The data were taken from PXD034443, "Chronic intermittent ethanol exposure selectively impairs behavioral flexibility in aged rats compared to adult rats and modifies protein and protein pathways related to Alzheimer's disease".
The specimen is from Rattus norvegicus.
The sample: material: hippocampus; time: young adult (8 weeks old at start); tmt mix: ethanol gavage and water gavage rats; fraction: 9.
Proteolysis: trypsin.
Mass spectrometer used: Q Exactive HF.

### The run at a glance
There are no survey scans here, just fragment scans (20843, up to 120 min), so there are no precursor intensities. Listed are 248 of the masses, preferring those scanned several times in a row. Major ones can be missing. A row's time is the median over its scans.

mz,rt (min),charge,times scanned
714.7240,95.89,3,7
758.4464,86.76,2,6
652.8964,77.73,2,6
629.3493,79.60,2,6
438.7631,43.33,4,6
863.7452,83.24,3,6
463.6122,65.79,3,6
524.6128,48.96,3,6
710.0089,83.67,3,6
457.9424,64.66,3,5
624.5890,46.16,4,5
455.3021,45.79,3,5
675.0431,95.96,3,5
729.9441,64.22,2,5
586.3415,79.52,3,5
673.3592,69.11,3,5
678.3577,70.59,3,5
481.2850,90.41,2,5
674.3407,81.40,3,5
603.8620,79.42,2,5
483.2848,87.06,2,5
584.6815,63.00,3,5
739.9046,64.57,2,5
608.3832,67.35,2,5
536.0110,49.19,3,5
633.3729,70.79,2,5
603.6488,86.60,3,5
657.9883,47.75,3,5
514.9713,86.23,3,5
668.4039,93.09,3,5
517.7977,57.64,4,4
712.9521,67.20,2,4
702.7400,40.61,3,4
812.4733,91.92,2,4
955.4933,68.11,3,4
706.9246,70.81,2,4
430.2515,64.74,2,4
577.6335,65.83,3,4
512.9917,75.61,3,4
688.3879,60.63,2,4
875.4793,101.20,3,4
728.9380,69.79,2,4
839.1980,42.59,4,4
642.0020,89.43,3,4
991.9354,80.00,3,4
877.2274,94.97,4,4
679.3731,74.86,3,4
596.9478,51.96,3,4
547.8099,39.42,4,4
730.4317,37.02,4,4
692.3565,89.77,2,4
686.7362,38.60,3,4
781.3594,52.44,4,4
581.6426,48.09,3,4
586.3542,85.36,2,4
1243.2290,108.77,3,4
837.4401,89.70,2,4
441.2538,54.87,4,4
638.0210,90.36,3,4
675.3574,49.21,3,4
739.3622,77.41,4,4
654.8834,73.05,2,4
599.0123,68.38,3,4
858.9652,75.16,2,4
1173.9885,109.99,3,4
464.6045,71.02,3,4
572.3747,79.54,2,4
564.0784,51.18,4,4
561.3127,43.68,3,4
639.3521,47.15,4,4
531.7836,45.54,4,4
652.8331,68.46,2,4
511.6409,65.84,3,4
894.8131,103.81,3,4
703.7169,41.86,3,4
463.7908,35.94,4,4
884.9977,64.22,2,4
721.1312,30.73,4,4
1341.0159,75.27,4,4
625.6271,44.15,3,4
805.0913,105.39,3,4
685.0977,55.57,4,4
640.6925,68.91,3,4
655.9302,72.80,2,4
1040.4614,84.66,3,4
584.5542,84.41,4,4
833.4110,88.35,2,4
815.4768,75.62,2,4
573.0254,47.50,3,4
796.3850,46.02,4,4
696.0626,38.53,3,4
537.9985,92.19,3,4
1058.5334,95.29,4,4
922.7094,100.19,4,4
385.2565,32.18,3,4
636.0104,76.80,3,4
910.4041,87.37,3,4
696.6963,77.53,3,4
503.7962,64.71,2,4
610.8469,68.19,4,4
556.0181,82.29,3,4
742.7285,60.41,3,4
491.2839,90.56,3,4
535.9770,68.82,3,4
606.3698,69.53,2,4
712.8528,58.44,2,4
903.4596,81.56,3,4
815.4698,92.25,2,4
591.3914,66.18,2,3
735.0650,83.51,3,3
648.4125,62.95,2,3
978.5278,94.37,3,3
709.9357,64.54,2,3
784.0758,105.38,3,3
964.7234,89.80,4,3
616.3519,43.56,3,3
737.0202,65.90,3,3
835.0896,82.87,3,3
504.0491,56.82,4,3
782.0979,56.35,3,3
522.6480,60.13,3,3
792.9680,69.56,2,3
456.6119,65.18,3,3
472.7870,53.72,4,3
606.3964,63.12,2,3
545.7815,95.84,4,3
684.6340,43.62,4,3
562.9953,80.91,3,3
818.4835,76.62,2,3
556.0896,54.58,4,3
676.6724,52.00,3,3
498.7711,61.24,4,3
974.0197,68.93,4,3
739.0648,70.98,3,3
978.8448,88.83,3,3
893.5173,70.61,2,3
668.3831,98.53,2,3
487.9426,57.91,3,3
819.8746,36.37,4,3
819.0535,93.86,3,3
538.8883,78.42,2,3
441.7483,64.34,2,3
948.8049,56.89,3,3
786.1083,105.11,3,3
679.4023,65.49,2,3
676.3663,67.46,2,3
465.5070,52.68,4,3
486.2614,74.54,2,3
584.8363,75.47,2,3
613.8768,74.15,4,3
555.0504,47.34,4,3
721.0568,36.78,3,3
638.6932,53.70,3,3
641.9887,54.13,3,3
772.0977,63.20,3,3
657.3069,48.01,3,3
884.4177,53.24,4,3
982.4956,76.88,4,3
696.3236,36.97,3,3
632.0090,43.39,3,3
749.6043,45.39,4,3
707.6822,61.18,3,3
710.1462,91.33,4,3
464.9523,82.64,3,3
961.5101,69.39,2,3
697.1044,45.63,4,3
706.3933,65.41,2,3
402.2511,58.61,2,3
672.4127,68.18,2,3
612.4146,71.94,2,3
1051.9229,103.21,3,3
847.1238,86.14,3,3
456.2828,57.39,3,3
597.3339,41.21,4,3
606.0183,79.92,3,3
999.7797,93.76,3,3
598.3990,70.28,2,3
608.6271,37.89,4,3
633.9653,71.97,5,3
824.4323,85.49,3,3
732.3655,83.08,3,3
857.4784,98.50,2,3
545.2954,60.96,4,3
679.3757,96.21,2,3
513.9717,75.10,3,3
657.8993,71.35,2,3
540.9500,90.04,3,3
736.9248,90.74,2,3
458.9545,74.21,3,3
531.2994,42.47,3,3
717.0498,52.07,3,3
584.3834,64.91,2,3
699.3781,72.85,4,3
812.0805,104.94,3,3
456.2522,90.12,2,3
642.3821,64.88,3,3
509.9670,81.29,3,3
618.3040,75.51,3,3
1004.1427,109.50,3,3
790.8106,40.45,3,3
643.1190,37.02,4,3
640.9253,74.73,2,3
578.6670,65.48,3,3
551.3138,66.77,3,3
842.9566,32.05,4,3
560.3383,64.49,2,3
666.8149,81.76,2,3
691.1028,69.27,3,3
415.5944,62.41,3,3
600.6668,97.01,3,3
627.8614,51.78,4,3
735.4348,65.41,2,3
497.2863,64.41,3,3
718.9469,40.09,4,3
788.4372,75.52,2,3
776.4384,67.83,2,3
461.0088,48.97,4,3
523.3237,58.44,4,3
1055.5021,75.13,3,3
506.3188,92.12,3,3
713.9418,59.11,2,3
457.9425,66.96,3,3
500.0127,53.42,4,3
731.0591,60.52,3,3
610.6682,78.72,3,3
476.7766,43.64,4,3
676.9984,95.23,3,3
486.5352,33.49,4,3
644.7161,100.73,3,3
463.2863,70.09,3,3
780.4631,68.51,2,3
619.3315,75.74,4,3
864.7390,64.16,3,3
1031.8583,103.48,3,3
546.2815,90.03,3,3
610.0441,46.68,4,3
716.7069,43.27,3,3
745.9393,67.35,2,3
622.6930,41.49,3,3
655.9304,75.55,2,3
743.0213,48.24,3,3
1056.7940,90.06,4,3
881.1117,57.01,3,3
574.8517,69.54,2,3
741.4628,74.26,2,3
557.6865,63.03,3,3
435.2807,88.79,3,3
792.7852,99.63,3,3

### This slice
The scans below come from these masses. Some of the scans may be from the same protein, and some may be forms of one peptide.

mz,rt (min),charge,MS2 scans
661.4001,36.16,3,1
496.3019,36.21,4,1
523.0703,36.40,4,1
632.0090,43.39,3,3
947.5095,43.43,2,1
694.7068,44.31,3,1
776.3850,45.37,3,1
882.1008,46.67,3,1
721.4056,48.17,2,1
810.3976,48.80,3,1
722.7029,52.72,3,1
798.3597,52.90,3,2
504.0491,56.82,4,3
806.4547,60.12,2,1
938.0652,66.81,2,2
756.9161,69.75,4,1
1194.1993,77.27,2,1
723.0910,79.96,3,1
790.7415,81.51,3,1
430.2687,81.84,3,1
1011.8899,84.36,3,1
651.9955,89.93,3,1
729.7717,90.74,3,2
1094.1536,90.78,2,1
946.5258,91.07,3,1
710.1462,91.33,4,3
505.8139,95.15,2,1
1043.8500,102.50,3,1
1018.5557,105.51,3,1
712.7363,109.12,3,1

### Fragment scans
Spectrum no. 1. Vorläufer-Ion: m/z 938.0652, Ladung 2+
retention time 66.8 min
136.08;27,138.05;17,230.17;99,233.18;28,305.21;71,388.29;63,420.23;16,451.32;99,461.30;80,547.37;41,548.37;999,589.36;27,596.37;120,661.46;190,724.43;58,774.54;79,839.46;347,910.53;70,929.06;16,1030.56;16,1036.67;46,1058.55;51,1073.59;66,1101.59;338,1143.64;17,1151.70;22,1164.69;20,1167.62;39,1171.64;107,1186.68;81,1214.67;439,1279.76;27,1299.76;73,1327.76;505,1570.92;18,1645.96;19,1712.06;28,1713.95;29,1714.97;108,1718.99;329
Fragment assignments: 136.08 is Imm-Y, 305.21 is whole tag, 451.32 is y(1), 548.37 is y(2), 596.37 is b(2), 661.46 is y(3), 724.43 is b(3), 774.54 is y(4), 839.46 is b(4), 929.06 is p-H2O^2+, 1036.67 is y(6), 1073.59 is a(6), 1101.59 is b(6), 1151.70 is y(7), 1186.68 is a(7), 1214.67 is b(7), 1279.76 is y(8), 1299.76 is a(8), 1327.76 is b(8), 1712.06 is y(9)
Top hit: YK[TMTpro]QDVYLLPK[TMTpro], probability 0.99

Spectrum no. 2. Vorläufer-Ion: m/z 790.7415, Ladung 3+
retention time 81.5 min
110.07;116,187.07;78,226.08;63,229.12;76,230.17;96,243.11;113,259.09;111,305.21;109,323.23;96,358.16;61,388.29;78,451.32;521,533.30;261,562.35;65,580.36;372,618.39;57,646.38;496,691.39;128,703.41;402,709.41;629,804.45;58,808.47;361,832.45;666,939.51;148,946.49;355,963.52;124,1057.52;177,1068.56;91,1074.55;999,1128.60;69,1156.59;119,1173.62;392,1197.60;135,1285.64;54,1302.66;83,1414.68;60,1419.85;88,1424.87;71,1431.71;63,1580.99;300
Fragment assignments: 187.07 is internal-GE, 229.12 is internal-VE, 243.11 is internal-NQ, 259.09 is internal-EE, 305.21 is whole tag, 358.16 is internal-VEE, 451.32 is y(1), 533.30 is b(3), 562.35 is y(2)-H2O, 580.36 is y(2), 618.39 is a(4), 646.38 is b(4), 691.39 is y(3)-H2O, 703.41 is b(5), 709.41 is y(3), 804.45 is a(6), 808.47 is y(4), 832.45 is b(6), 939.51 is y(5), 946.49 is b(7), 1057.52 is b(8)-NH3, 1068.56 is y(6), 1074.55 is b(8), 1156.59 is b(9)-NH3, 1173.62 is b(9), 1197.60 is y(7), 1285.64 is b(10)-NH3, 1302.66 is b(10), 1414.68 is b(11)-NH3, 1431.71 is b(11)
Top hit: [TMTpro]-GGNLGENQVEEMVEEK[TMTpro], probability 0.99

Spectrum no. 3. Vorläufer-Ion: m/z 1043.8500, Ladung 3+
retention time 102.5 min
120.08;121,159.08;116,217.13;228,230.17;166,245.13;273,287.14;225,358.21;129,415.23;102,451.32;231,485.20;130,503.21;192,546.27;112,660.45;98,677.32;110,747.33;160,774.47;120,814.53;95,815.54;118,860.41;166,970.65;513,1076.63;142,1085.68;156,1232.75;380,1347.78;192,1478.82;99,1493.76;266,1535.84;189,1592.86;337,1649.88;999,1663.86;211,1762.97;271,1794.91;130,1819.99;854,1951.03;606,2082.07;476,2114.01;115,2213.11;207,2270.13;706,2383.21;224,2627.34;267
Fragment assignments: 120.08 is Imm-F, 159.08 is b(2), 217.13 is internal-PF-CO, 245.13 is internal-PF, 287.14 is b(3), 358.21 is internal-PFL, 415.23 is internal-PFLG, 451.32 is y(1), 485.20 is b(5)-H2O, 503.21 is b(5), 546.27 is internal-PFLGM, 677.32 is internal-PFLGMM, 747.33 is b(7), 860.41 is b(8), 970.65 is y(3), 1085.68 is y(4), 1232.75 is y(5), 1347.78 is y(6), 1478.82 is y(7), 1535.84 is y(8), 1592.86 is y(9), 1649.88 is y(10), 1762.97 is y(11), 1819.99 is y(12), 1951.03 is y(13), 2082.07 is y(14), 2213.11 is y(15), 2270.13 is y(16), 2383.21 is y(17), 2627.34 is y(19)
Top hit: TGQTDPFLGMMMGLGGGMDFDSK[TMTpro]K[TMTpro], probability 0.99

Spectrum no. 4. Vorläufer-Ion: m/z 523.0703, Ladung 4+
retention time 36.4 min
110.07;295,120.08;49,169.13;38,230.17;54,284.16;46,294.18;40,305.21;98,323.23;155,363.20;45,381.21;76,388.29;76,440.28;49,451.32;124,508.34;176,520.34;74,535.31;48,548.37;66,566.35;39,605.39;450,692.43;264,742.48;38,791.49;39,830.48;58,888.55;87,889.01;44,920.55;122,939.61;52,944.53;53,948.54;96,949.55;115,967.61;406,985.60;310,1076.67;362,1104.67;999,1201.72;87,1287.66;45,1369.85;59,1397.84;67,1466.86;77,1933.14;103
Fragment assignments: 110.07 is Imm-H, 284.16 is internal-PVS, 294.18 is internal-PPV, 305.21 is whole tag, 381.21 is internal-PPVS, 451.32 is y(1), 508.34 is y(2), 535.31 is b(2), 605.39 is y(3), 692.43 is y(4), 791.49 is y(5), 888.55 is y(6), 939.61 is a(3), 967.61 is b(3), 985.60 is y(7), 1076.67 is a(4), 1104.67 is b(4), 1201.72 is b(5), 1369.85 is a(7), 1397.84 is b(7), 1466.86 is b(8)-H2O
Top hit: [TMTpro]-TEK[TMTpro]HPPVSPGK[TMTpro], probability 0.99

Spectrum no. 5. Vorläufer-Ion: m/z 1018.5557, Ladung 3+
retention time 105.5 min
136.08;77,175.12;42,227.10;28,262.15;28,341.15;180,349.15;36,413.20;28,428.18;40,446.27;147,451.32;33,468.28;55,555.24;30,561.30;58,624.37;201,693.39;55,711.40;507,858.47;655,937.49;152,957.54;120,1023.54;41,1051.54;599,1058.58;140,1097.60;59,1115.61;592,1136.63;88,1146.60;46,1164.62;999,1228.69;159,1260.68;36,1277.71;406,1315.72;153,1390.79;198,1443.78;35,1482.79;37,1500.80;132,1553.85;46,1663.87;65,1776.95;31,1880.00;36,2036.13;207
Fragment assignments: 136.08 is Imm-Y, 175.12 is y(1), 227.10 is internal-PE, 262.15 is y(2), 341.15 is internal-PEN, 349.15 is internal-YGQ, 413.20 is internal-VSPE, 428.18 is internal-SPEN, 446.27 is y(4), 468.28 is b(1), 561.30 is y(5), 624.37 is b(3), 693.39 is b(4)-H2O, 711.40 is b(4), 858.47 is y(8), 937.49 is b(6), 957.54 is y(9), 1023.54 is a(7), 1051.54 is b(7), 1058.58 is y(10), 1097.60 is y(11)-H2O, 1115.61 is y(11), 1136.63 is a(8), 1164.62 is b(8), 1228.69 is y(12), 1260.68 is b(9)-NH3, 1277.71 is b(9), 1315.72 is y(13), 1390.79 is b(10), 1443.78 is y(14), 1482.79 is y(15)-H2O, 1500.80 is y(15), 1553.85 is b(11), 1663.87 is y(16), 1776.95 is y(17)
Top hit: [TMTpro]-YGVSPENIILYGQSIGTVPTVDLASR, probability 0.99

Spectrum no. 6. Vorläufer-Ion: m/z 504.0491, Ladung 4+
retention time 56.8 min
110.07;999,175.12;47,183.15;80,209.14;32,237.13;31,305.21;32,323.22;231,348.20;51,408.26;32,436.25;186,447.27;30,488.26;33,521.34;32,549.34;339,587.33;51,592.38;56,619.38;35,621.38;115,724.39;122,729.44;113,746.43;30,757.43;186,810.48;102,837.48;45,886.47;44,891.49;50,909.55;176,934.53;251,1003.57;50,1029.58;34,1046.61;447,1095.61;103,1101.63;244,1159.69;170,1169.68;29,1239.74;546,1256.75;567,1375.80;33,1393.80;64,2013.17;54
Fragment assignments: none
Top hit: not identified

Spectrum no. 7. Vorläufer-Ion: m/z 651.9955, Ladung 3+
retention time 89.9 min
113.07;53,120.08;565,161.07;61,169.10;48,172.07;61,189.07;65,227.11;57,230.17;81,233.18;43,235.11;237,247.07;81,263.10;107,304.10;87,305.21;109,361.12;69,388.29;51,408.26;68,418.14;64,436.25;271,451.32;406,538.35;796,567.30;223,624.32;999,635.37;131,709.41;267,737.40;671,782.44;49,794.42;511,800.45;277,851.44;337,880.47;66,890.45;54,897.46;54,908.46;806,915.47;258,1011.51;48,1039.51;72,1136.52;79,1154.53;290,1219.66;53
Fragment assignments: 120.08 is Imm-F, 161.07 is internal-MG-CO, 172.07 is internal-GGG, 189.07 is internal-MG, 235.11 is internal-DF-CO, 247.07 is internal-MD, 263.10 is internal-DF, 304.10 is internal-GMD, 305.21 is whole tag, 361.12 is internal-GGMD, 408.26 is a(1), 436.25 is b(1), 451.32 is y(1), 538.35 is y(2), 567.30 is b(2), 624.32 is b(3), 635.37 is y(3)-H2O, 709.41 is a(4), 737.40 is b(4), 782.44 is y(4)-H2O, 794.42 is b(5), 800.45 is y(4), 851.44 is b(6), 880.47 is a(7), 890.45 is b(7)-H2O, 897.46 is y(5)-H2O, 908.46 is b(7), 915.47 is y(5), 1011.51 is a(8), 1039.51 is b(8), 1136.52 is b(9)-H2O, 1154.53 is b(9)
Top hit: [TMTpro]-MMGLGGGMDFDSK[TMTpro], probability 0.99

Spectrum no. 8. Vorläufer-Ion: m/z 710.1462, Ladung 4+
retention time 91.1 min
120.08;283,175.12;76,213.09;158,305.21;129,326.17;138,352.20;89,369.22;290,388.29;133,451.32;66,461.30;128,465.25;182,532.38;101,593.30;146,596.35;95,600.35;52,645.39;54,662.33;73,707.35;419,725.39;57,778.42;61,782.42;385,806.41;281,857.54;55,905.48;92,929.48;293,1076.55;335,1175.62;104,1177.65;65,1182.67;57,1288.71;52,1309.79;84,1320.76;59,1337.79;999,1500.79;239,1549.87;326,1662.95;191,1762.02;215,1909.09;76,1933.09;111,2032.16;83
Fragment assignments: 120.08 is Imm-F, 175.12 is y(1), 213.09 is internal-PD, 305.21 is whole tag, 326.17 is internal-PDI, 352.20 is y(3)-NH3, 369.22 is y(3), 465.25 is b(1), 532.38 is internal-VK[TMTpro], 593.30 is b(2), 596.35 is y(5), 645.39 is internal-K[TMTpro]PD, 707.35 is b(3), 725.39 is y(6), 778.42 is a(4), 782.42 is y(7), 806.41 is b(4), 905.48 is b(5), 929.48 is y(8), 1076.55 is y(9), 1175.62 is y(10), 1288.71 is y(11), 1309.79 is a(6), 1320.76 is b(6)-NH3, 1337.79 is b(6), 1500.79 is y(13), 1549.87 is b(8), 1662.95 is b(9), 1762.02 is b(10), 1909.09 is b(11), 1933.09 is y(14), 2032.16 is y(15)
Top hit: [TMTpro]-C[Carbamidomethyl]QNVVK[TMTpro]PDIVFFGENLPPR, probability 0.99

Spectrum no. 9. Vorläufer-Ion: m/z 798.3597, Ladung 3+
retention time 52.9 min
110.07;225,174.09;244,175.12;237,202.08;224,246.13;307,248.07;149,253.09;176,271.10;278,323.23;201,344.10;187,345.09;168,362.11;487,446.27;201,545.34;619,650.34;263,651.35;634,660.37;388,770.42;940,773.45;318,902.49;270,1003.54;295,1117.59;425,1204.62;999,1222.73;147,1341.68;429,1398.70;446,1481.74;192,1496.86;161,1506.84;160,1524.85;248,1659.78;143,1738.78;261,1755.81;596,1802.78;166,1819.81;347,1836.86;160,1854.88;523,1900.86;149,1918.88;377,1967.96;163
Fragment assignments: 110.07 is Imm-H, 174.09 is a(2), 175.12 is y(1), 202.08 is b(2), 248.07 is internal-SC[Carbamidomethyl], 344.10 is b(3)-H2O, 345.09 is b(3)-NH3, 362.11 is b(3), 446.27 is y(4), 545.34 is y(5), 660.37 is y(6), 773.45 is y(7), 902.49 is y(8), 1003.54 is y(9), 1117.59 is y(10), 1204.62 is y(11), 1341.68 is y(12), 1398.70 is y(13), 1481.74 is y(14)-CH4SO, 1659.78 is y(15), 1755.81 is y(16)-CH4SO, 1802.78 is y(16)-NH3, 1819.81 is y(16), 1854.88 is y(17)-CH4SO, 1900.86 is y(17)-H2O, 1918.88 is y(17), 1967.96 is y(18)-CH4SO
Top hit: NSC[Carbamidomethyl]IVC[Carbamidomethyl]NM[Oxidation]GHSNTEIDVASLR, probability 0.98

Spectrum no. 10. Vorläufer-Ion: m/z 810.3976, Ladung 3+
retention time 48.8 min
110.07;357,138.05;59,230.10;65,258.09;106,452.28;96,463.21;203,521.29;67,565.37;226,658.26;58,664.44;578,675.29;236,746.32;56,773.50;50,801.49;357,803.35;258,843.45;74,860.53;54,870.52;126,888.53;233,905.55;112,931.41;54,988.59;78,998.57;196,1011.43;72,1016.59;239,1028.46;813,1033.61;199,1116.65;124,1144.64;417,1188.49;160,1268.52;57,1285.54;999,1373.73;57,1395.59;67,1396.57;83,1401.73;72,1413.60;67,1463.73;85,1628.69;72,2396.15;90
Fragment assignments: 110.07 is Imm-H, 230.10 is internal-PC[Carbamidomethyl]-CO, 258.09 is internal-PC[Carbamidomethyl], 452.28 is b(1), 463.21 is y(3), 565.37 is b(2), 658.26 is y(5)-NH3, 664.44 is b(3), 675.29 is y(5), 746.32 is y(6), 773.50 is a(4), 801.49 is b(4), 803.35 is y(7), 860.53 is a(5), 870.52 is b(5)-H2O, 888.53 is b(5), 931.41 is y(8), 988.59 is a(6), 998.57 is b(6)-H2O, 1011.43 is y(9)-NH3, 1016.59 is b(6), 1028.46 is y(9), 1116.65 is a(7), 1144.64 is b(7), 1188.49 is y(10), 1268.52 is y(11)-NH3, 1285.54 is y(11), 1373.73 is a(9), 1395.59 is y(12)-H2O, 1396.57 is y(12)-NH3, 1401.73 is b(9), 1413.60 is y(12), 1628.69 is y(14)
Top hit: [TMTpro]-FLVHSQQPC[Carbamidomethyl]PQGAPDC[Carbamidomethyl]QR, probability 0.99

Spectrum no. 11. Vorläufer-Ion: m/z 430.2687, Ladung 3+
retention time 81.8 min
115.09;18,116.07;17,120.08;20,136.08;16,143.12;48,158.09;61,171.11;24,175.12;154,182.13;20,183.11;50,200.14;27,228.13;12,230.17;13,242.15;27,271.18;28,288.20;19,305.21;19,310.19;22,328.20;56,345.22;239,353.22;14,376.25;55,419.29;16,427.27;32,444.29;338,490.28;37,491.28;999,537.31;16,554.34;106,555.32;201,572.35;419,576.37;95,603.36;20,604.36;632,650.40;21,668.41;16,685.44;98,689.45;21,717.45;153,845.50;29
Fragment assignments: 143.12 is internal-GL-CO, 158.09 is y(1)-NH3, 171.11 is internal-GL, 175.12 is y(1), 200.14 is internal-QV-CO, 228.13 is internal-QV, 242.15 is internal-LQ, 271.18 is y(2)-NH3, 288.20 is y(2), 305.21 is whole tag, 328.20 is y(3)-NH3, 345.22 is y(3), 376.25 is b(1), 427.27 is y(4)-NH3, 444.29 is y(4), 491.28 is b(2), 555.32 is y(5)-NH3, 572.35 is y(5), 576.37 is a(3), 604.36 is b(3), 668.41 is y(6)-NH3, 685.44 is y(6), 689.45 is a(4), 717.45 is b(4), 845.50 is b(5)
Top hit: [TMTpro]-ADILQVGLR, probability 0.99

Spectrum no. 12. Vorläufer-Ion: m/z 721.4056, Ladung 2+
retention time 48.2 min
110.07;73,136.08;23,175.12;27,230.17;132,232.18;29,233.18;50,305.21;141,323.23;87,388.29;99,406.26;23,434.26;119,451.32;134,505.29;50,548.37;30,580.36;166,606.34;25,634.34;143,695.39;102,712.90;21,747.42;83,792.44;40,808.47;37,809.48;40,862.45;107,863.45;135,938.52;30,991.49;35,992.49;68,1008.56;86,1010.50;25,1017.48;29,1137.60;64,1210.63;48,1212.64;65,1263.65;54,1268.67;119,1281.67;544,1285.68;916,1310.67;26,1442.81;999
Fragment assignments: 305.21 is whole tag, 406.26 is a(1), 434.26 is b(1), 451.32 is y(1), 505.29 is b(2), 580.36 is y(2), 606.34 is a(3), 634.34 is b(3), 695.39 is y(3), 747.42 is b(4), 808.47 is y(4), 862.45 is b(5), 991.49 is b(6), 1008.56 is y(6)
Top hit: [TMTpro]-EAELDEK[TMTpro], probability 0.99

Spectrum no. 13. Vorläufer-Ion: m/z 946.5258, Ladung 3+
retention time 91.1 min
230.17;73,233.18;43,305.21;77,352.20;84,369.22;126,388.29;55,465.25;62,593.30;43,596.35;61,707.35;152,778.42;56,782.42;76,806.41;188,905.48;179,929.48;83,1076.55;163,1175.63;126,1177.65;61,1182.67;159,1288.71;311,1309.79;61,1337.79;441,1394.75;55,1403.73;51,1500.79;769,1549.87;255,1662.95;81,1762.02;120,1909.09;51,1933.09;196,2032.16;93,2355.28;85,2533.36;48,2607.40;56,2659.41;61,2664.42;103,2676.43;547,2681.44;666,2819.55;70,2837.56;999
The same neutral mass as scan 8, at another charge and at about the same time. Recurring here: scan 8's y(7), y(8), y(9), y(10), y(11), y(13), y(14) and y(15).
Fragment assignments: 305.21 is whole tag, 352.20 is y(3)-NH3, 369.22 is y(3), 465.25 is b(1), 593.30 is b(2), 596.35 is y(5), 707.35 is b(3), 778.42 is a(4), 782.42 is y(7), 806.41 is b(4), 905.48 is b(5), 929.48 is y(8), 1076.55 is y(9), 1175.63 is y(10), 1288.71 is y(11), 1309.79 is a(6), 1337.79 is b(6), 1403.73 is y(12), 1500.79 is y(13), 1549.87 is b(8), 1662.95 is b(9), 1762.02 is b(10), 1909.09 is b(11), 1933.09 is y(14), 2032.16 is y(15), 2837.56 is p
Top hit: [TMTpro]-C[Carbamidomethyl]QNVVK[TMTpro]PDIVFFGENLPPR, probability 0.99

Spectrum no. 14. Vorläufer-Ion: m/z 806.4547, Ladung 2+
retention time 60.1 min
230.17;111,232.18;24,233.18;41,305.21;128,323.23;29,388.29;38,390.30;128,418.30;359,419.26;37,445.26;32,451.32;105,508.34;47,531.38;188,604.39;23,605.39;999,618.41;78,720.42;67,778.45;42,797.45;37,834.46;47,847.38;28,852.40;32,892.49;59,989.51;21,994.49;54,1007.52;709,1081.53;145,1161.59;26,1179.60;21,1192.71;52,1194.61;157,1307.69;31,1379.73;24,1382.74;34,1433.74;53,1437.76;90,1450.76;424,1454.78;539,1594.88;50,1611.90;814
Fragment assignments: 305.21 is whole tag, 390.30 is a(1), 418.30 is b(1), 451.32 is y(1), 508.34 is y(2), 531.38 is b(2), 605.39 is y(3), 618.41 is b(3), 720.42 is y(4), 778.45 is b(4), 797.45 is p-H2O^2+, 834.46 is y(5), 892.49 is b(5), 989.51 is b(6)-H2O, 994.49 is y(6), 1007.52 is b(6), 1081.53 is y(7), 1161.59 is b(8), 1194.61 is y(8), 1611.90 is p
Top hit: [TMTpro]-ILSC[Carbamidomethyl]NDPGK[TMTpro], probability 0.99

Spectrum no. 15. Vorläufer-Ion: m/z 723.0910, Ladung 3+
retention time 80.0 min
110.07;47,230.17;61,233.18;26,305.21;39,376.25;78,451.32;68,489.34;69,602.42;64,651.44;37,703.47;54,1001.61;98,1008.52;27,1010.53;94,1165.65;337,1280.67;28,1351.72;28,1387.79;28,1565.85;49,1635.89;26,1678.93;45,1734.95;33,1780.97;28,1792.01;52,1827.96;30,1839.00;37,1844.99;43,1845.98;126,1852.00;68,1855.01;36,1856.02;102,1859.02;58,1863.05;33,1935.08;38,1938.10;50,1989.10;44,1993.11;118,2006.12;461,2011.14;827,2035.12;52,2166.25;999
Fragment assignments: 305.21 is whole tag, 376.25 is b(1), 451.32 is y(1), 489.34 is b(2), 602.42 is b(3), 651.44 is y(3), 703.47 is b(4), 1165.65 is y(8), 1280.67 is y(9), 1351.72 is y(10), 1387.79 is b(11), 1565.85 is y(12), 1678.93 is y(13), 1792.01 is y(14)
Top hit: [TMTpro]-ALLTLADGGRDESLK[TMTpro], probability 0.99

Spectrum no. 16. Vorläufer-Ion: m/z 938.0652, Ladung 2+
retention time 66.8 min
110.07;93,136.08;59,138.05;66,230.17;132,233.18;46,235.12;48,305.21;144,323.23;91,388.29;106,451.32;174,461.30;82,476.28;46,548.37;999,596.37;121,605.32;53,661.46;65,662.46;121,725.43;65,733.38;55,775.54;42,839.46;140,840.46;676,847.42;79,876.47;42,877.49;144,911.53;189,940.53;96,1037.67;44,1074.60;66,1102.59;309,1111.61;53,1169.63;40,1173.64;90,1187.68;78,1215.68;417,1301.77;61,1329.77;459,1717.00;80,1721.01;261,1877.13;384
Same precursor as scan 1 and at about the same time. Shared peaks include scan 1's b(2), b(4), y(1), y(2) and y(3).
Fragment assignments: 136.08 is Imm-Y, 305.21 is whole tag, 451.32 is y(1), 548.37 is y(2), 596.37 is b(2), 661.46 is y(3), 839.46 is b(4)
Top hit: YK[TMTpro]QDVYLLPK[TMTpro], probability 0.99

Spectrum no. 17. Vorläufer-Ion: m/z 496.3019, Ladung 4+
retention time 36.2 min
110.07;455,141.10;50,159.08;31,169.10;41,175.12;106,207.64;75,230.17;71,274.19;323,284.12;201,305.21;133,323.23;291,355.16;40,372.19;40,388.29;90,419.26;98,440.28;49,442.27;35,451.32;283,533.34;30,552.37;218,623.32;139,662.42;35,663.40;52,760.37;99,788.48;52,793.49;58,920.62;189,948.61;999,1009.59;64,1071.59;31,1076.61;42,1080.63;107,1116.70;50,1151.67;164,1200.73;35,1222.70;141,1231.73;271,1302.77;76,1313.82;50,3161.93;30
Fragment assignments: 284.12 is internal-PAD, 305.21 is whole tag, 355.16 is internal-PADA, 419.26 is b(2), 451.32 is y(1), 552.37 is y(2), 662.42 is y(3)-H2O, 663.40 is y(3)-NH3, 920.62 is a(4), 948.61 is b(4), 1116.70 is b(6), 1231.73 is b(7), 1302.77 is b(8)
Top hit: [TMTpro]-GGPK[TMTpro]PADAQTK[TMTpro], probability 0.99

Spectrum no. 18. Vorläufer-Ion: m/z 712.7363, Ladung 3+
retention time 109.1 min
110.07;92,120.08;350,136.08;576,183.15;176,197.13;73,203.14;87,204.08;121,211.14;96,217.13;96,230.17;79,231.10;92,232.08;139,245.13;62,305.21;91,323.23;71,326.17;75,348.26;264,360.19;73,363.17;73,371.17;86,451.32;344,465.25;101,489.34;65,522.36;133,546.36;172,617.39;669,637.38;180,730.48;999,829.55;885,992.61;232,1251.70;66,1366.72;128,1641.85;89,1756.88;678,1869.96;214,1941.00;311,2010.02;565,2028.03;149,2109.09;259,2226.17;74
Fragment assignments: 136.08 is Imm-Y, 183.15 is internal-PI-CO, 203.14 is y(2), 204.08 is internal-C[Carbamidomethyl]A-CO, 211.14 is internal-PI, 231.10 is internal-TE, 232.08 is internal-C[Carbamidomethyl]A, 305.21 is whole tag, 326.17 is internal-IDP, 348.26 is a(1), 363.17 is y(3), 371.17 is internal-PIC[Carbamidomethyl], 489.34 is b(2), 546.36 is b(3), 617.39 is b(4), 730.48 is b(5), 829.55 is b(6), 992.61 is b(7)
Top hit: [TMTpro]-ALGAIVYITEIDPIC[Carbamidomethyl]AL, probability 0.99

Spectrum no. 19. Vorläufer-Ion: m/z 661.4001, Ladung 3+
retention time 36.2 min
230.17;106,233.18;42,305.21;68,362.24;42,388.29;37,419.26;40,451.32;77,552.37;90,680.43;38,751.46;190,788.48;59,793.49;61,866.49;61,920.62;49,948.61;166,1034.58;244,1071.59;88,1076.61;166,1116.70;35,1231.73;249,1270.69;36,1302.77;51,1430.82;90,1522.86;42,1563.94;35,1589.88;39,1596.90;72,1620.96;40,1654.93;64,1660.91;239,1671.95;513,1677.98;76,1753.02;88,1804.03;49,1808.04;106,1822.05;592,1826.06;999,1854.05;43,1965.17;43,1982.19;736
The same neutral mass as scan 17, at another charge and at about the same time. Recurring here: that scan's b(2), b(4), b(6), b(7), b(8), y(1) and y(2).
Fragment assignments: 305.21 is whole tag, 362.24 is b(1), 419.26 is b(2), 451.32 is y(1), 552.37 is y(2), 680.43 is y(3), 751.46 is y(4), 866.49 is y(5), 920.62 is a(4), 948.61 is b(4), 1034.58 is y(7), 1116.70 is b(6), 1231.73 is b(7), 1302.77 is b(8), 1430.82 is b(9), 1563.94 is y(9), 1620.96 is y(10), 1982.19 is p
Top hit: [TMTpro]-GGPK[TMTpro]PADAQTK[TMTpro], probability 0.99

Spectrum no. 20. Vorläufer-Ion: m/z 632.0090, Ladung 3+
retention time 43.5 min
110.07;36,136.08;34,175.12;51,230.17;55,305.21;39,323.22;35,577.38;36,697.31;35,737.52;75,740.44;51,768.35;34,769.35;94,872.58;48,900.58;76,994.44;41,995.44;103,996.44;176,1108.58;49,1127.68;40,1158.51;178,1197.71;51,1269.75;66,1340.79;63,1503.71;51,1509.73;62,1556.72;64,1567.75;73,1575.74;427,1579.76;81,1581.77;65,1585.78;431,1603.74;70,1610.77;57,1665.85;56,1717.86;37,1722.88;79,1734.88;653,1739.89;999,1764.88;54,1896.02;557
Fragment assignments: 136.08 is Imm-Y, 175.12 is y(1), 305.21 is whole tag, 697.31 is y(6), 737.52 is b(1), 768.35 is y(7), 872.58 is a(2), 900.58 is b(2), 994.44 is y(9), 1197.71 is b(5)
Top hit: [TMTpro]-K[TMTpro]YPEAAAC[Carbamidomethyl]YGR, probability 0.90

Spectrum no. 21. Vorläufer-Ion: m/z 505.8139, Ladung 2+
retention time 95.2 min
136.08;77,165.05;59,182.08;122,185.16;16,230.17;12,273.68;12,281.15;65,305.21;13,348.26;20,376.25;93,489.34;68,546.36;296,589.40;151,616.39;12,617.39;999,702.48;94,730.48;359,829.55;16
Compared with scan 18, this peptide measures about 1125.57 Da lighter. The peaks in common include that scan's b(2), b(3), b(4), b(5) and b(6).
Fragment assignments: 136.08 is Imm-Y, 182.08 is y(1), 281.15 is y(2), 305.21 is whole tag, 348.26 is a(1), 376.25 is b(1), 489.34 is b(2), 546.36 is b(3), 589.40 is a(4), 617.39 is b(4), 702.48 is a(5), 730.48 is b(5), 829.55 is b(6)
Top hit: [TMTpro]-ALGAIVY, probability 0.99

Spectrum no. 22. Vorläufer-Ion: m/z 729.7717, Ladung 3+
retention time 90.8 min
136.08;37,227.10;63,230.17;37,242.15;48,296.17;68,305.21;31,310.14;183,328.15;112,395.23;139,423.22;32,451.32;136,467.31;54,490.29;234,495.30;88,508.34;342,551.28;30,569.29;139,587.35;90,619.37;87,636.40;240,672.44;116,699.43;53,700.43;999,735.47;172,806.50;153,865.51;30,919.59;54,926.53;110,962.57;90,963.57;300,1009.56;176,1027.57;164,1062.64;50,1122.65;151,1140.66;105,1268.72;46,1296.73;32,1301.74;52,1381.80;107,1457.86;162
Fragment assignments: 227.10 is internal-PE, 242.15 is internal-LQ, 305.21 is whole tag, 310.14 is internal-PET-H2O, 328.15 is internal-PET, 451.32 is y(1), 490.29 is b(2), 508.34 is y(2), 569.29 is internal-PETLQ, 587.35 is b(3), 619.37 is y(3)-NH3, 636.40 is y(3), 672.44 is a(4), 700.43 is b(4), 735.47 is y(4), 806.50 is y(5), 919.59 is y(6), 926.53 is b(6), 1009.56 is b(7)-H2O, 1027.57 is b(7), 1122.65 is b(8)-H2O, 1140.66 is b(8), 1268.72 is b(9), 1381.80 is b(10)
Top hit: [TMTpro]-GQPLPETLQLAVQGK[TMTpro], probability 0.99

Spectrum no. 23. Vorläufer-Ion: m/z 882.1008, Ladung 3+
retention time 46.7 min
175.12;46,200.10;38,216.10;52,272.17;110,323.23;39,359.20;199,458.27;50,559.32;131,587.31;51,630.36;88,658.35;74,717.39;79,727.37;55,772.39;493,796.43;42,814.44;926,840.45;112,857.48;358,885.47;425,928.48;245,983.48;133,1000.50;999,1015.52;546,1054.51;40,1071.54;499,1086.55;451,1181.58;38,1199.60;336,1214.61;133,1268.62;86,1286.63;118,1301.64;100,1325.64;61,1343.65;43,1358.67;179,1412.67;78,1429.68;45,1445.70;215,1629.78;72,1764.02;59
Fragment assignments: 175.12 is y(1), 200.10 is internal-AQ, 216.10 is internal-QS, 272.17 is y(2), 359.20 is y(3), 458.27 is y(4), 559.32 is y(5), 587.31 is b(2), 630.36 is y(6), 658.35 is b(3), 717.39 is y(7), 772.39 is b(4), 796.43 is y(8)-H2O, 814.44 is y(8), 857.48 is a(5), 885.47 is b(5), 928.48 is y(9), 983.48 is b(6)-NH3, 1000.50 is b(6), 1015.52 is y(10), 1054.51 is b(7)-NH3, 1071.54 is b(7), 1086.55 is y(11), 1181.58 is b(8)-H2O, 1199.60 is b(8), 1214.61 is y(12), 1268.62 is b(9)-H2O, 1286.63 is b(9), 1301.64 is y(13), 1325.64 is b(10)-H2O, 1343.65 is b(10), 1358.67 is y(14), 1412.67 is b(11)-H2O, 1445.70 is y(15), 1629.78 is b(13)
Top hit: [TMTpro]-EH[Oxidation]ANIDAQSGSQASNPSATVSPR, probability 0.70; else something unlisted, probability 0.30

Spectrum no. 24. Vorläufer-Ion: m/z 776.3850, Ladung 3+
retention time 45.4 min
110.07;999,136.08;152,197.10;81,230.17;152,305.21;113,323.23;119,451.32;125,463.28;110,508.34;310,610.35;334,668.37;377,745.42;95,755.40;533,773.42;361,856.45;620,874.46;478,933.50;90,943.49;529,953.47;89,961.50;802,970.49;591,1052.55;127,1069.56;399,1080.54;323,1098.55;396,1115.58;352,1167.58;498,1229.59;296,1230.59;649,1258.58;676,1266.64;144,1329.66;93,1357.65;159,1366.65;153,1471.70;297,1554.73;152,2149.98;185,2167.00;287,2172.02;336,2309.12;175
Fragment assignments: 110.07 is Imm-H, 136.08 is Imm-Y, 305.21 is whole tag, 451.32 is y(1), 463.28 is b(2), 508.34 is y(2), 610.35 is b(3), 668.37 is y(3), 745.42 is a(4), 755.40 is y(4), 773.42 is b(4), 856.45 is y(5), 874.46 is b(5), 933.50 is a(6), 943.49 is b(6)-H2O, 953.47 is y(6)-NH3, 961.50 is b(6), 970.49 is y(6), 1052.55 is y(7)-NH3, 1069.56 is y(7), 1080.54 is b(7)-H2O, 1098.55 is b(7), 1229.59 is y(8), 1230.59 is a(8), 1258.58 is b(8), 1329.66 is a(9), 1357.65 is b(9), 1366.65 is y(9), 1471.70 is b(10), 1554.73 is y(11)
Top hit: [TMTpro]-GTFYTSHC[Carbamidomethyl]VNTSC[Carbamidomethyl]GK[TMTpro], probability 0.99

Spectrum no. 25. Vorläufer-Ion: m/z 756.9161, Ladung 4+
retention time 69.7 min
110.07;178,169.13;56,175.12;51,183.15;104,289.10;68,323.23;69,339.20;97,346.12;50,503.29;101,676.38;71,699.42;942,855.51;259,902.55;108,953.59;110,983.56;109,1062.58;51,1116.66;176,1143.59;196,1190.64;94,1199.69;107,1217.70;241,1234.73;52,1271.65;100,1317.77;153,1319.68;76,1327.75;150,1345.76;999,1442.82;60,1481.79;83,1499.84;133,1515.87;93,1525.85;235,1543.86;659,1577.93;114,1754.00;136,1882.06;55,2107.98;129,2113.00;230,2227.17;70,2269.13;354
Fragment assignments: 175.12 is y(1), 289.10 is internal-QC[Carbamidomethyl], 339.20 is internal-PIQ, 346.12 is internal-C[Carbamidomethyl]QG, 503.29 is y(5), 699.42 is y(7), 855.51 is y(9), 953.59 is b(3), 983.56 is y(10), 1116.66 is b(4), 1143.59 is y(11), 1199.69 is b(5)-H2O, 1217.70 is b(5), 1271.65 is y(12), 1317.77 is a(6), 1327.75 is b(6)-H2O, 1345.76 is b(6), 1442.82 is b(7), 1481.79 is y(14), 1515.87 is a(8), 1525.85 is b(8)-H2O, 1543.86 is b(8), 1754.00 is b(10), 1882.06 is b(11), 2227.17 is b(14)
Top hit: [TMTpro]-K[TMTpro]SEYTQPTPIQC[Carbamidomethyl]QGVPVALSGR, probability 0.99

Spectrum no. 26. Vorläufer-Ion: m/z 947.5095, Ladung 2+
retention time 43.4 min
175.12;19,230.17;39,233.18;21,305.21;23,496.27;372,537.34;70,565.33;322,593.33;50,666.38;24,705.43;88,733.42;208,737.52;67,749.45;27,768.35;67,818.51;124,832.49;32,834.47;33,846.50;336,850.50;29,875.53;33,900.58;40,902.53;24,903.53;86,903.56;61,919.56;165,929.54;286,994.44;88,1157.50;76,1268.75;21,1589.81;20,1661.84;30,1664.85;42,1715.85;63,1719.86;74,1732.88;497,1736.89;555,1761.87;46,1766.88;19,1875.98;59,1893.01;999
The same neutral mass as scan 20, at another charge and at about the same time. Shared peaks include scan 20's b(1), b(2), y(1), y(7) and y(9).
Fragment assignments: 175.12 is y(1), 305.21 is whole tag, 737.52 is b(1), 768.35 is y(7), 900.58 is b(2), 994.44 is y(9), 1157.50 is y(10), 1268.75 is b(6)
Top hit: [TMTpro]-K[TMTpro]YPEAAAC[Carbamidomethyl]YGR, probability 0.90

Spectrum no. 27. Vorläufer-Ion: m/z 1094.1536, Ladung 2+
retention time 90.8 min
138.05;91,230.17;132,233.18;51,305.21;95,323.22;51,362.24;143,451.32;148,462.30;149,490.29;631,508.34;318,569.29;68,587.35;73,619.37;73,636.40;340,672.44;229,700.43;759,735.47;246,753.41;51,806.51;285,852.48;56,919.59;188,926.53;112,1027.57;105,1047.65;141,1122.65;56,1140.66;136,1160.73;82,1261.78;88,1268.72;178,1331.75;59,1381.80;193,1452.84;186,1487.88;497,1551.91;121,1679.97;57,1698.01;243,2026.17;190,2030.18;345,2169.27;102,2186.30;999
The same neutral mass as scan 22, at another charge and at about the same time. Shared peaks include that scan's b(9), b(10), y(1), y(2), y(3), y(4), y(5) and y(6).
Fragment assignments: 305.21 is whole tag, 362.24 is b(1), 451.32 is y(1), 462.30 is a(2), 490.29 is b(2), 508.34 is y(2), 569.29 is internal-PETLQ, 587.35 is b(3), 619.37 is y(3)-NH3, 636.40 is y(3), 672.44 is a(4), 700.43 is b(4), 735.47 is y(4), 806.51 is y(5), 919.59 is y(6), 926.53 is b(6), 1027.57 is b(7), 1047.65 is y(7), 1122.65 is b(8)-H2O, 1140.66 is b(8), 1160.73 is y(8), 1261.78 is y(9), 1268.72 is b(9), 1381.80 is b(10), 1452.84 is b(11), 1487.88 is y(11), 1551.91 is b(12), 1679.97 is b(13), 1698.01 is y(13)
Top hit: [TMTpro]-GQPLPETLQLAVQGK[TMTpro], probability 0.99

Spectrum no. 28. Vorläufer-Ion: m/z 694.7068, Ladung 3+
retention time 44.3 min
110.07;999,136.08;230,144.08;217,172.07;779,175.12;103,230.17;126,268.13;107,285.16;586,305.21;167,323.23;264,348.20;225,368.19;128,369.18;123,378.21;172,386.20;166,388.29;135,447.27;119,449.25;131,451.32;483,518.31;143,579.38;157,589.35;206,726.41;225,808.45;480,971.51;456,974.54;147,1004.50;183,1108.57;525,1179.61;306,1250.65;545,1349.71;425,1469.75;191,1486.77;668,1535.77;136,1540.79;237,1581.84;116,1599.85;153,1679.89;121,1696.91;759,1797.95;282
Fragment assignments: 110.07 is Imm-H, 136.08 is Imm-Y, 144.08 is a(2), 172.07 is b(2), 268.13 is b(3)-NH3, 285.16 is b(3), 305.21 is whole tag, 348.20 is internal-PLH, 368.19 is b(4)-H2O, 369.18 is b(4)-NH3, 386.20 is b(4), 447.27 is internal-PLHV, 449.25 is internal-TPLH, 451.32 is y(1), 518.31 is internal-PLHVA, 579.38 is y(2), 589.35 is internal-PLHVAA, 808.45 is y(4), 971.51 is y(5), 974.54 is b(10), 1108.57 is y(6), 1179.61 is y(7), 1250.65 is y(8), 1349.71 is y(9), 1469.75 is y(10)-NH3, 1486.77 is y(10), 1581.84 is y(11)-H2O, 1599.85 is y(11), 1679.89 is y(12)-NH3, 1696.91 is y(12), 1797.95 is y(13)
Top hit: NGLTPLHVAAHYDNQK[TMTpro], probability 0.99

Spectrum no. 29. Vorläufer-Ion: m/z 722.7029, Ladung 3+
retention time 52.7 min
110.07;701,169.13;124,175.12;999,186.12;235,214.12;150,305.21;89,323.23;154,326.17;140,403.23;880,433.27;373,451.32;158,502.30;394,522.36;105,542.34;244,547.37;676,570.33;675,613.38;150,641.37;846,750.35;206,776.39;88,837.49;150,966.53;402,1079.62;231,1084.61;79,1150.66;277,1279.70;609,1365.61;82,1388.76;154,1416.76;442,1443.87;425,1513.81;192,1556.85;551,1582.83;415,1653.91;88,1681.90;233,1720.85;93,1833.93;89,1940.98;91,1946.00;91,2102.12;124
Fragment assignments: 110.07 is Imm-H, 175.12 is y(1), 305.21 is whole tag, 326.17 is internal-PVE, 403.23 is y(3), 433.27 is b(1), 502.30 is y(4), 542.34 is a(2), 570.33 is b(2), 613.38 is a(3), 641.37 is b(3), 750.35 is y(6), 837.49 is b(5), 966.53 is b(6), 1079.62 is b(7), 1150.66 is b(8), 1279.70 is b(9), 1388.76 is a(10), 1416.76 is b(10), 1513.81 is b(11)
Top hit: [TMTpro]-QHAPVEIAEHPC[Trioxidation]VEVR, probability 0.85; else something unlisted, probability 0.15

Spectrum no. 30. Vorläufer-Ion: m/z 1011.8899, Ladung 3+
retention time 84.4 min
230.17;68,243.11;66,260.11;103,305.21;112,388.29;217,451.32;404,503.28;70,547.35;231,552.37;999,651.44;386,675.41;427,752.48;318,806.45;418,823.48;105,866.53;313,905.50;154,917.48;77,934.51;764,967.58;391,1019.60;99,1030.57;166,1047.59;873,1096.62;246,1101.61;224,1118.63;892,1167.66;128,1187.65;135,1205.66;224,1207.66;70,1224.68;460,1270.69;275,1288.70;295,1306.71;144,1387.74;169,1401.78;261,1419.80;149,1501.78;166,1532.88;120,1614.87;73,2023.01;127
Fragment assignments: 243.11 is internal-NQ, 260.11 is internal-QM, 305.21 is whole tag, 451.32 is y(1), 547.35 is b(2), 552.37 is y(2), 651.44 is y(3), 675.41 is b(3), 752.48 is y(4), 806.45 is b(4), 866.53 is y(5), 905.50 is b(13)^2+, 917.48 is b(5)-NH3, 934.51 is b(5), 967.58 is y(6), 1019.60 is a(6), 1030.57 is b(6)-NH3, 1047.59 is b(6), 1096.62 is y(7), 1101.61 is b(7)-NH3, 1118.63 is b(7), 1167.66 is y(8), 1187.65 is b(8)-H2O, 1205.66 is b(8), 1207.66 is y(9)-NH3, 1224.68 is y(9), 1288.70 is b(9)-H2O, 1306.71 is b(9), 1387.74 is y(10), 1401.78 is b(10)-H2O, 1419.80 is b(10), 1501.78 is y(11), 1532.88 is b(11), 1614.87 is y(12)
Top hit: K[TMTpro]NQMQIASTLLNYGAETNTVTK[TMTpro], probability 0.99

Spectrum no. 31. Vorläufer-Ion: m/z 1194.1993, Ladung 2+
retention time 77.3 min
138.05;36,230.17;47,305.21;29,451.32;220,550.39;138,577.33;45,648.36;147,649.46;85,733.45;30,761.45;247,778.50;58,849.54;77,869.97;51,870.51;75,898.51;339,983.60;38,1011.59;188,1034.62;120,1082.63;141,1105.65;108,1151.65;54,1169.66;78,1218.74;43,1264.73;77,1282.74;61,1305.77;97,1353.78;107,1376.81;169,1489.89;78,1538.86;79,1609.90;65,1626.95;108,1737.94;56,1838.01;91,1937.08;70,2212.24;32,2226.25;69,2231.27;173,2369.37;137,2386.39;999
Fragment assignments: 305.21 is whole tag, 451.32 is y(1), 550.39 is y(2), 577.33 is b(3), 648.36 is b(4), 649.46 is y(3), 733.45 is a(5), 761.45 is b(5), 778.50 is y(4), 849.54 is y(5), 869.97 is b(15)^2+, 870.51 is y(14)^2+, 898.51 is b(6), 983.60 is a(7), 1011.59 is b(7), 1034.62 is y(7), 1082.63 is b(8), 1105.65 is y(8), 1151.65 is b(9)-H2O, 1169.66 is b(9), 1218.74 is y(9), 1264.73 is b(10)-H2O, 1282.74 is b(10), 1305.77 is y(10), 1353.78 is b(11), 1376.81 is y(11), 1489.89 is y(12), 1538.86 is b(13), 1609.90 is b(14), 1626.95 is y(13), 1838.01 is b(16), 1937.08 is b(17)
Top hit: [TMTpro]-GNTALHIASLAGQAEVVK[TMTpro], probability 0.99

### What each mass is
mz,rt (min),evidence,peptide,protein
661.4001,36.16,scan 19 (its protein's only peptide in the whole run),[TMTpro]-GGPK[TMTpro]PADAQTK[TMTpro],Aspscr1 (rests on one peptide)
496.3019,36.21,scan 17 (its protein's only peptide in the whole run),[TMTpro]-GGPK[TMTpro]PADAQTK[TMTpro],Aspscr1 (rests on one peptide)
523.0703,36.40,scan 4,[TMTpro]-TEK[TMTpro]HPPVSPGK[TMTpro],Ank2
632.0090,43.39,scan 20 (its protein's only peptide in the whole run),[TMTpro]-K[TMTpro]YPEAAAC[Carbamidomethyl]YGR,Stub1 (rests on one peptide)
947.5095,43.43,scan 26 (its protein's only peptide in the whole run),[TMTpro]-K[TMTpro]YPEAAAC[Carbamidomethyl]YGR,Stub1 (rests on one peptide)
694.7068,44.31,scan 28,NGLTPLHVAAHYDNQK[TMTpro],Ank2
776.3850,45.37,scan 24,[TMTpro]-GTFYTSHC[Carbamidomethyl]VNTSC[Carbamidomethyl]GK[TMTpro],Sirt2
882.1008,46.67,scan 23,[TMTpro]-EH[Oxidation]ANIDAQSGSQASNPSATVSPR (uncertain),"Sirt2, if the peptide is right"
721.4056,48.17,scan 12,[TMTpro]-EAELDEK[TMTpro],Ank2
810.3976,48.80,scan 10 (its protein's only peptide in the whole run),[TMTpro]-FLVHSQQPC[Carbamidomethyl]PQGAPDC[Carbamidomethyl]QR,Mmrn2 (rests on one peptide)
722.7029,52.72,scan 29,[TMTpro]-QHAPVEIAEHPC[Trioxidation]VEVR,Ank2
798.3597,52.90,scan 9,NSC[Carbamidomethyl]IVC[Carbamidomethyl]NM[Oxidation]GHSNTEIDVASLR,a variant or close relative of Ahcyl1
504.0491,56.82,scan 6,unassigned,-
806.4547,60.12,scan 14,[TMTpro]-ILSC[Carbamidomethyl]NDPGK[TMTpro],Tbc1d24
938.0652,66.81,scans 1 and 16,YK[TMTpro]QDVYLLPK[TMTpro],Ahcyl1
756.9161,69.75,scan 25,[TMTpro]-K[TMTpro]SEYTQPTPIQC[Carbamidomethyl]QGVPVALSGR,Ddx42
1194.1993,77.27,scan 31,[TMTpro]-GNTALHIASLAGQAEVVK[TMTpro],Ank2
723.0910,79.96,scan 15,[TMTpro]-ALLTLADGGRDESLK[TMTpro],Anxa3
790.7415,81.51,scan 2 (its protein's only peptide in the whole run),[TMTpro]-GGNLGENQVEEMVEEK[TMTpro],Cald1 (rests on one peptide)
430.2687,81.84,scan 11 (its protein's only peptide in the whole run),[TMTpro]-ADILQVGLR,Paip1 (rests on one peptide)
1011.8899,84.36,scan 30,K[TMTpro]NQMQIASTLLNYGAETNTVTK[TMTpro],Ank2
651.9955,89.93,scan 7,[TMTpro]-MMGLGGGMDFDSK[TMTpro],Sirt2
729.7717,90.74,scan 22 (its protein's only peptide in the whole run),[TMTpro]-GQPLPETLQLAVQGK[TMTpro],Smarca2 (rests on one peptide)
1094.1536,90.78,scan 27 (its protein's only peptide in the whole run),[TMTpro]-GQPLPETLQLAVQGK[TMTpro],Smarca2 (rests on one peptide)
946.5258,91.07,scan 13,[TMTpro]-C[Carbamidomethyl]QNVVK[TMTpro]PDIVFFGENLPPR,Sirt2
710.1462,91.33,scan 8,[TMTpro]-C[Carbamidomethyl]QNVVK[TMTpro]PDIVFFGENLPPR,Sirt2
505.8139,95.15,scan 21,[TMTpro]-ALGAIVY,Ahcyl1
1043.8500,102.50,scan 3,TGQTDPFLGMMMGLGGGMDFDSK[TMTpro]K[TMTpro],Sirt2
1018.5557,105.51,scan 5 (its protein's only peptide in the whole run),[TMTpro]-YGVSPENIILYGQSIGTVPTVDLASR,Abhd17c (rests on one peptide)
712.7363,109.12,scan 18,[TMTpro]-ALGAIVYITEIDPIC[Carbamidomethyl]AL,Ahcyl1

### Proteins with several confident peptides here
- Scans 1, 9, 16, 18 and 21: 4 peptides of S-adenosylhomocysteine hydrolase-like protein 1 (Ahcyl1, B5DFN2) or of its close relatives.
- Scans 3, 7, 8, 13 and 24: 4 peptides of NAD-dependent protein deacetylase sirtuin-2 (Sirt2, Q5RJQ4). These scans cover residues 151-165, 187-205 and 253-276 of its 350 residues. Scan 23 may belong here too.
- Scans 4, 12, 28, 29, 30 and 31: 6 peptides of Ankyrin 2 (Ank2, A0A0G2KAS9). These scans cover residues 13-19, 112-129, 610-625, 654-675, 1619-1634 and 1930-1940 of its 4013 residues.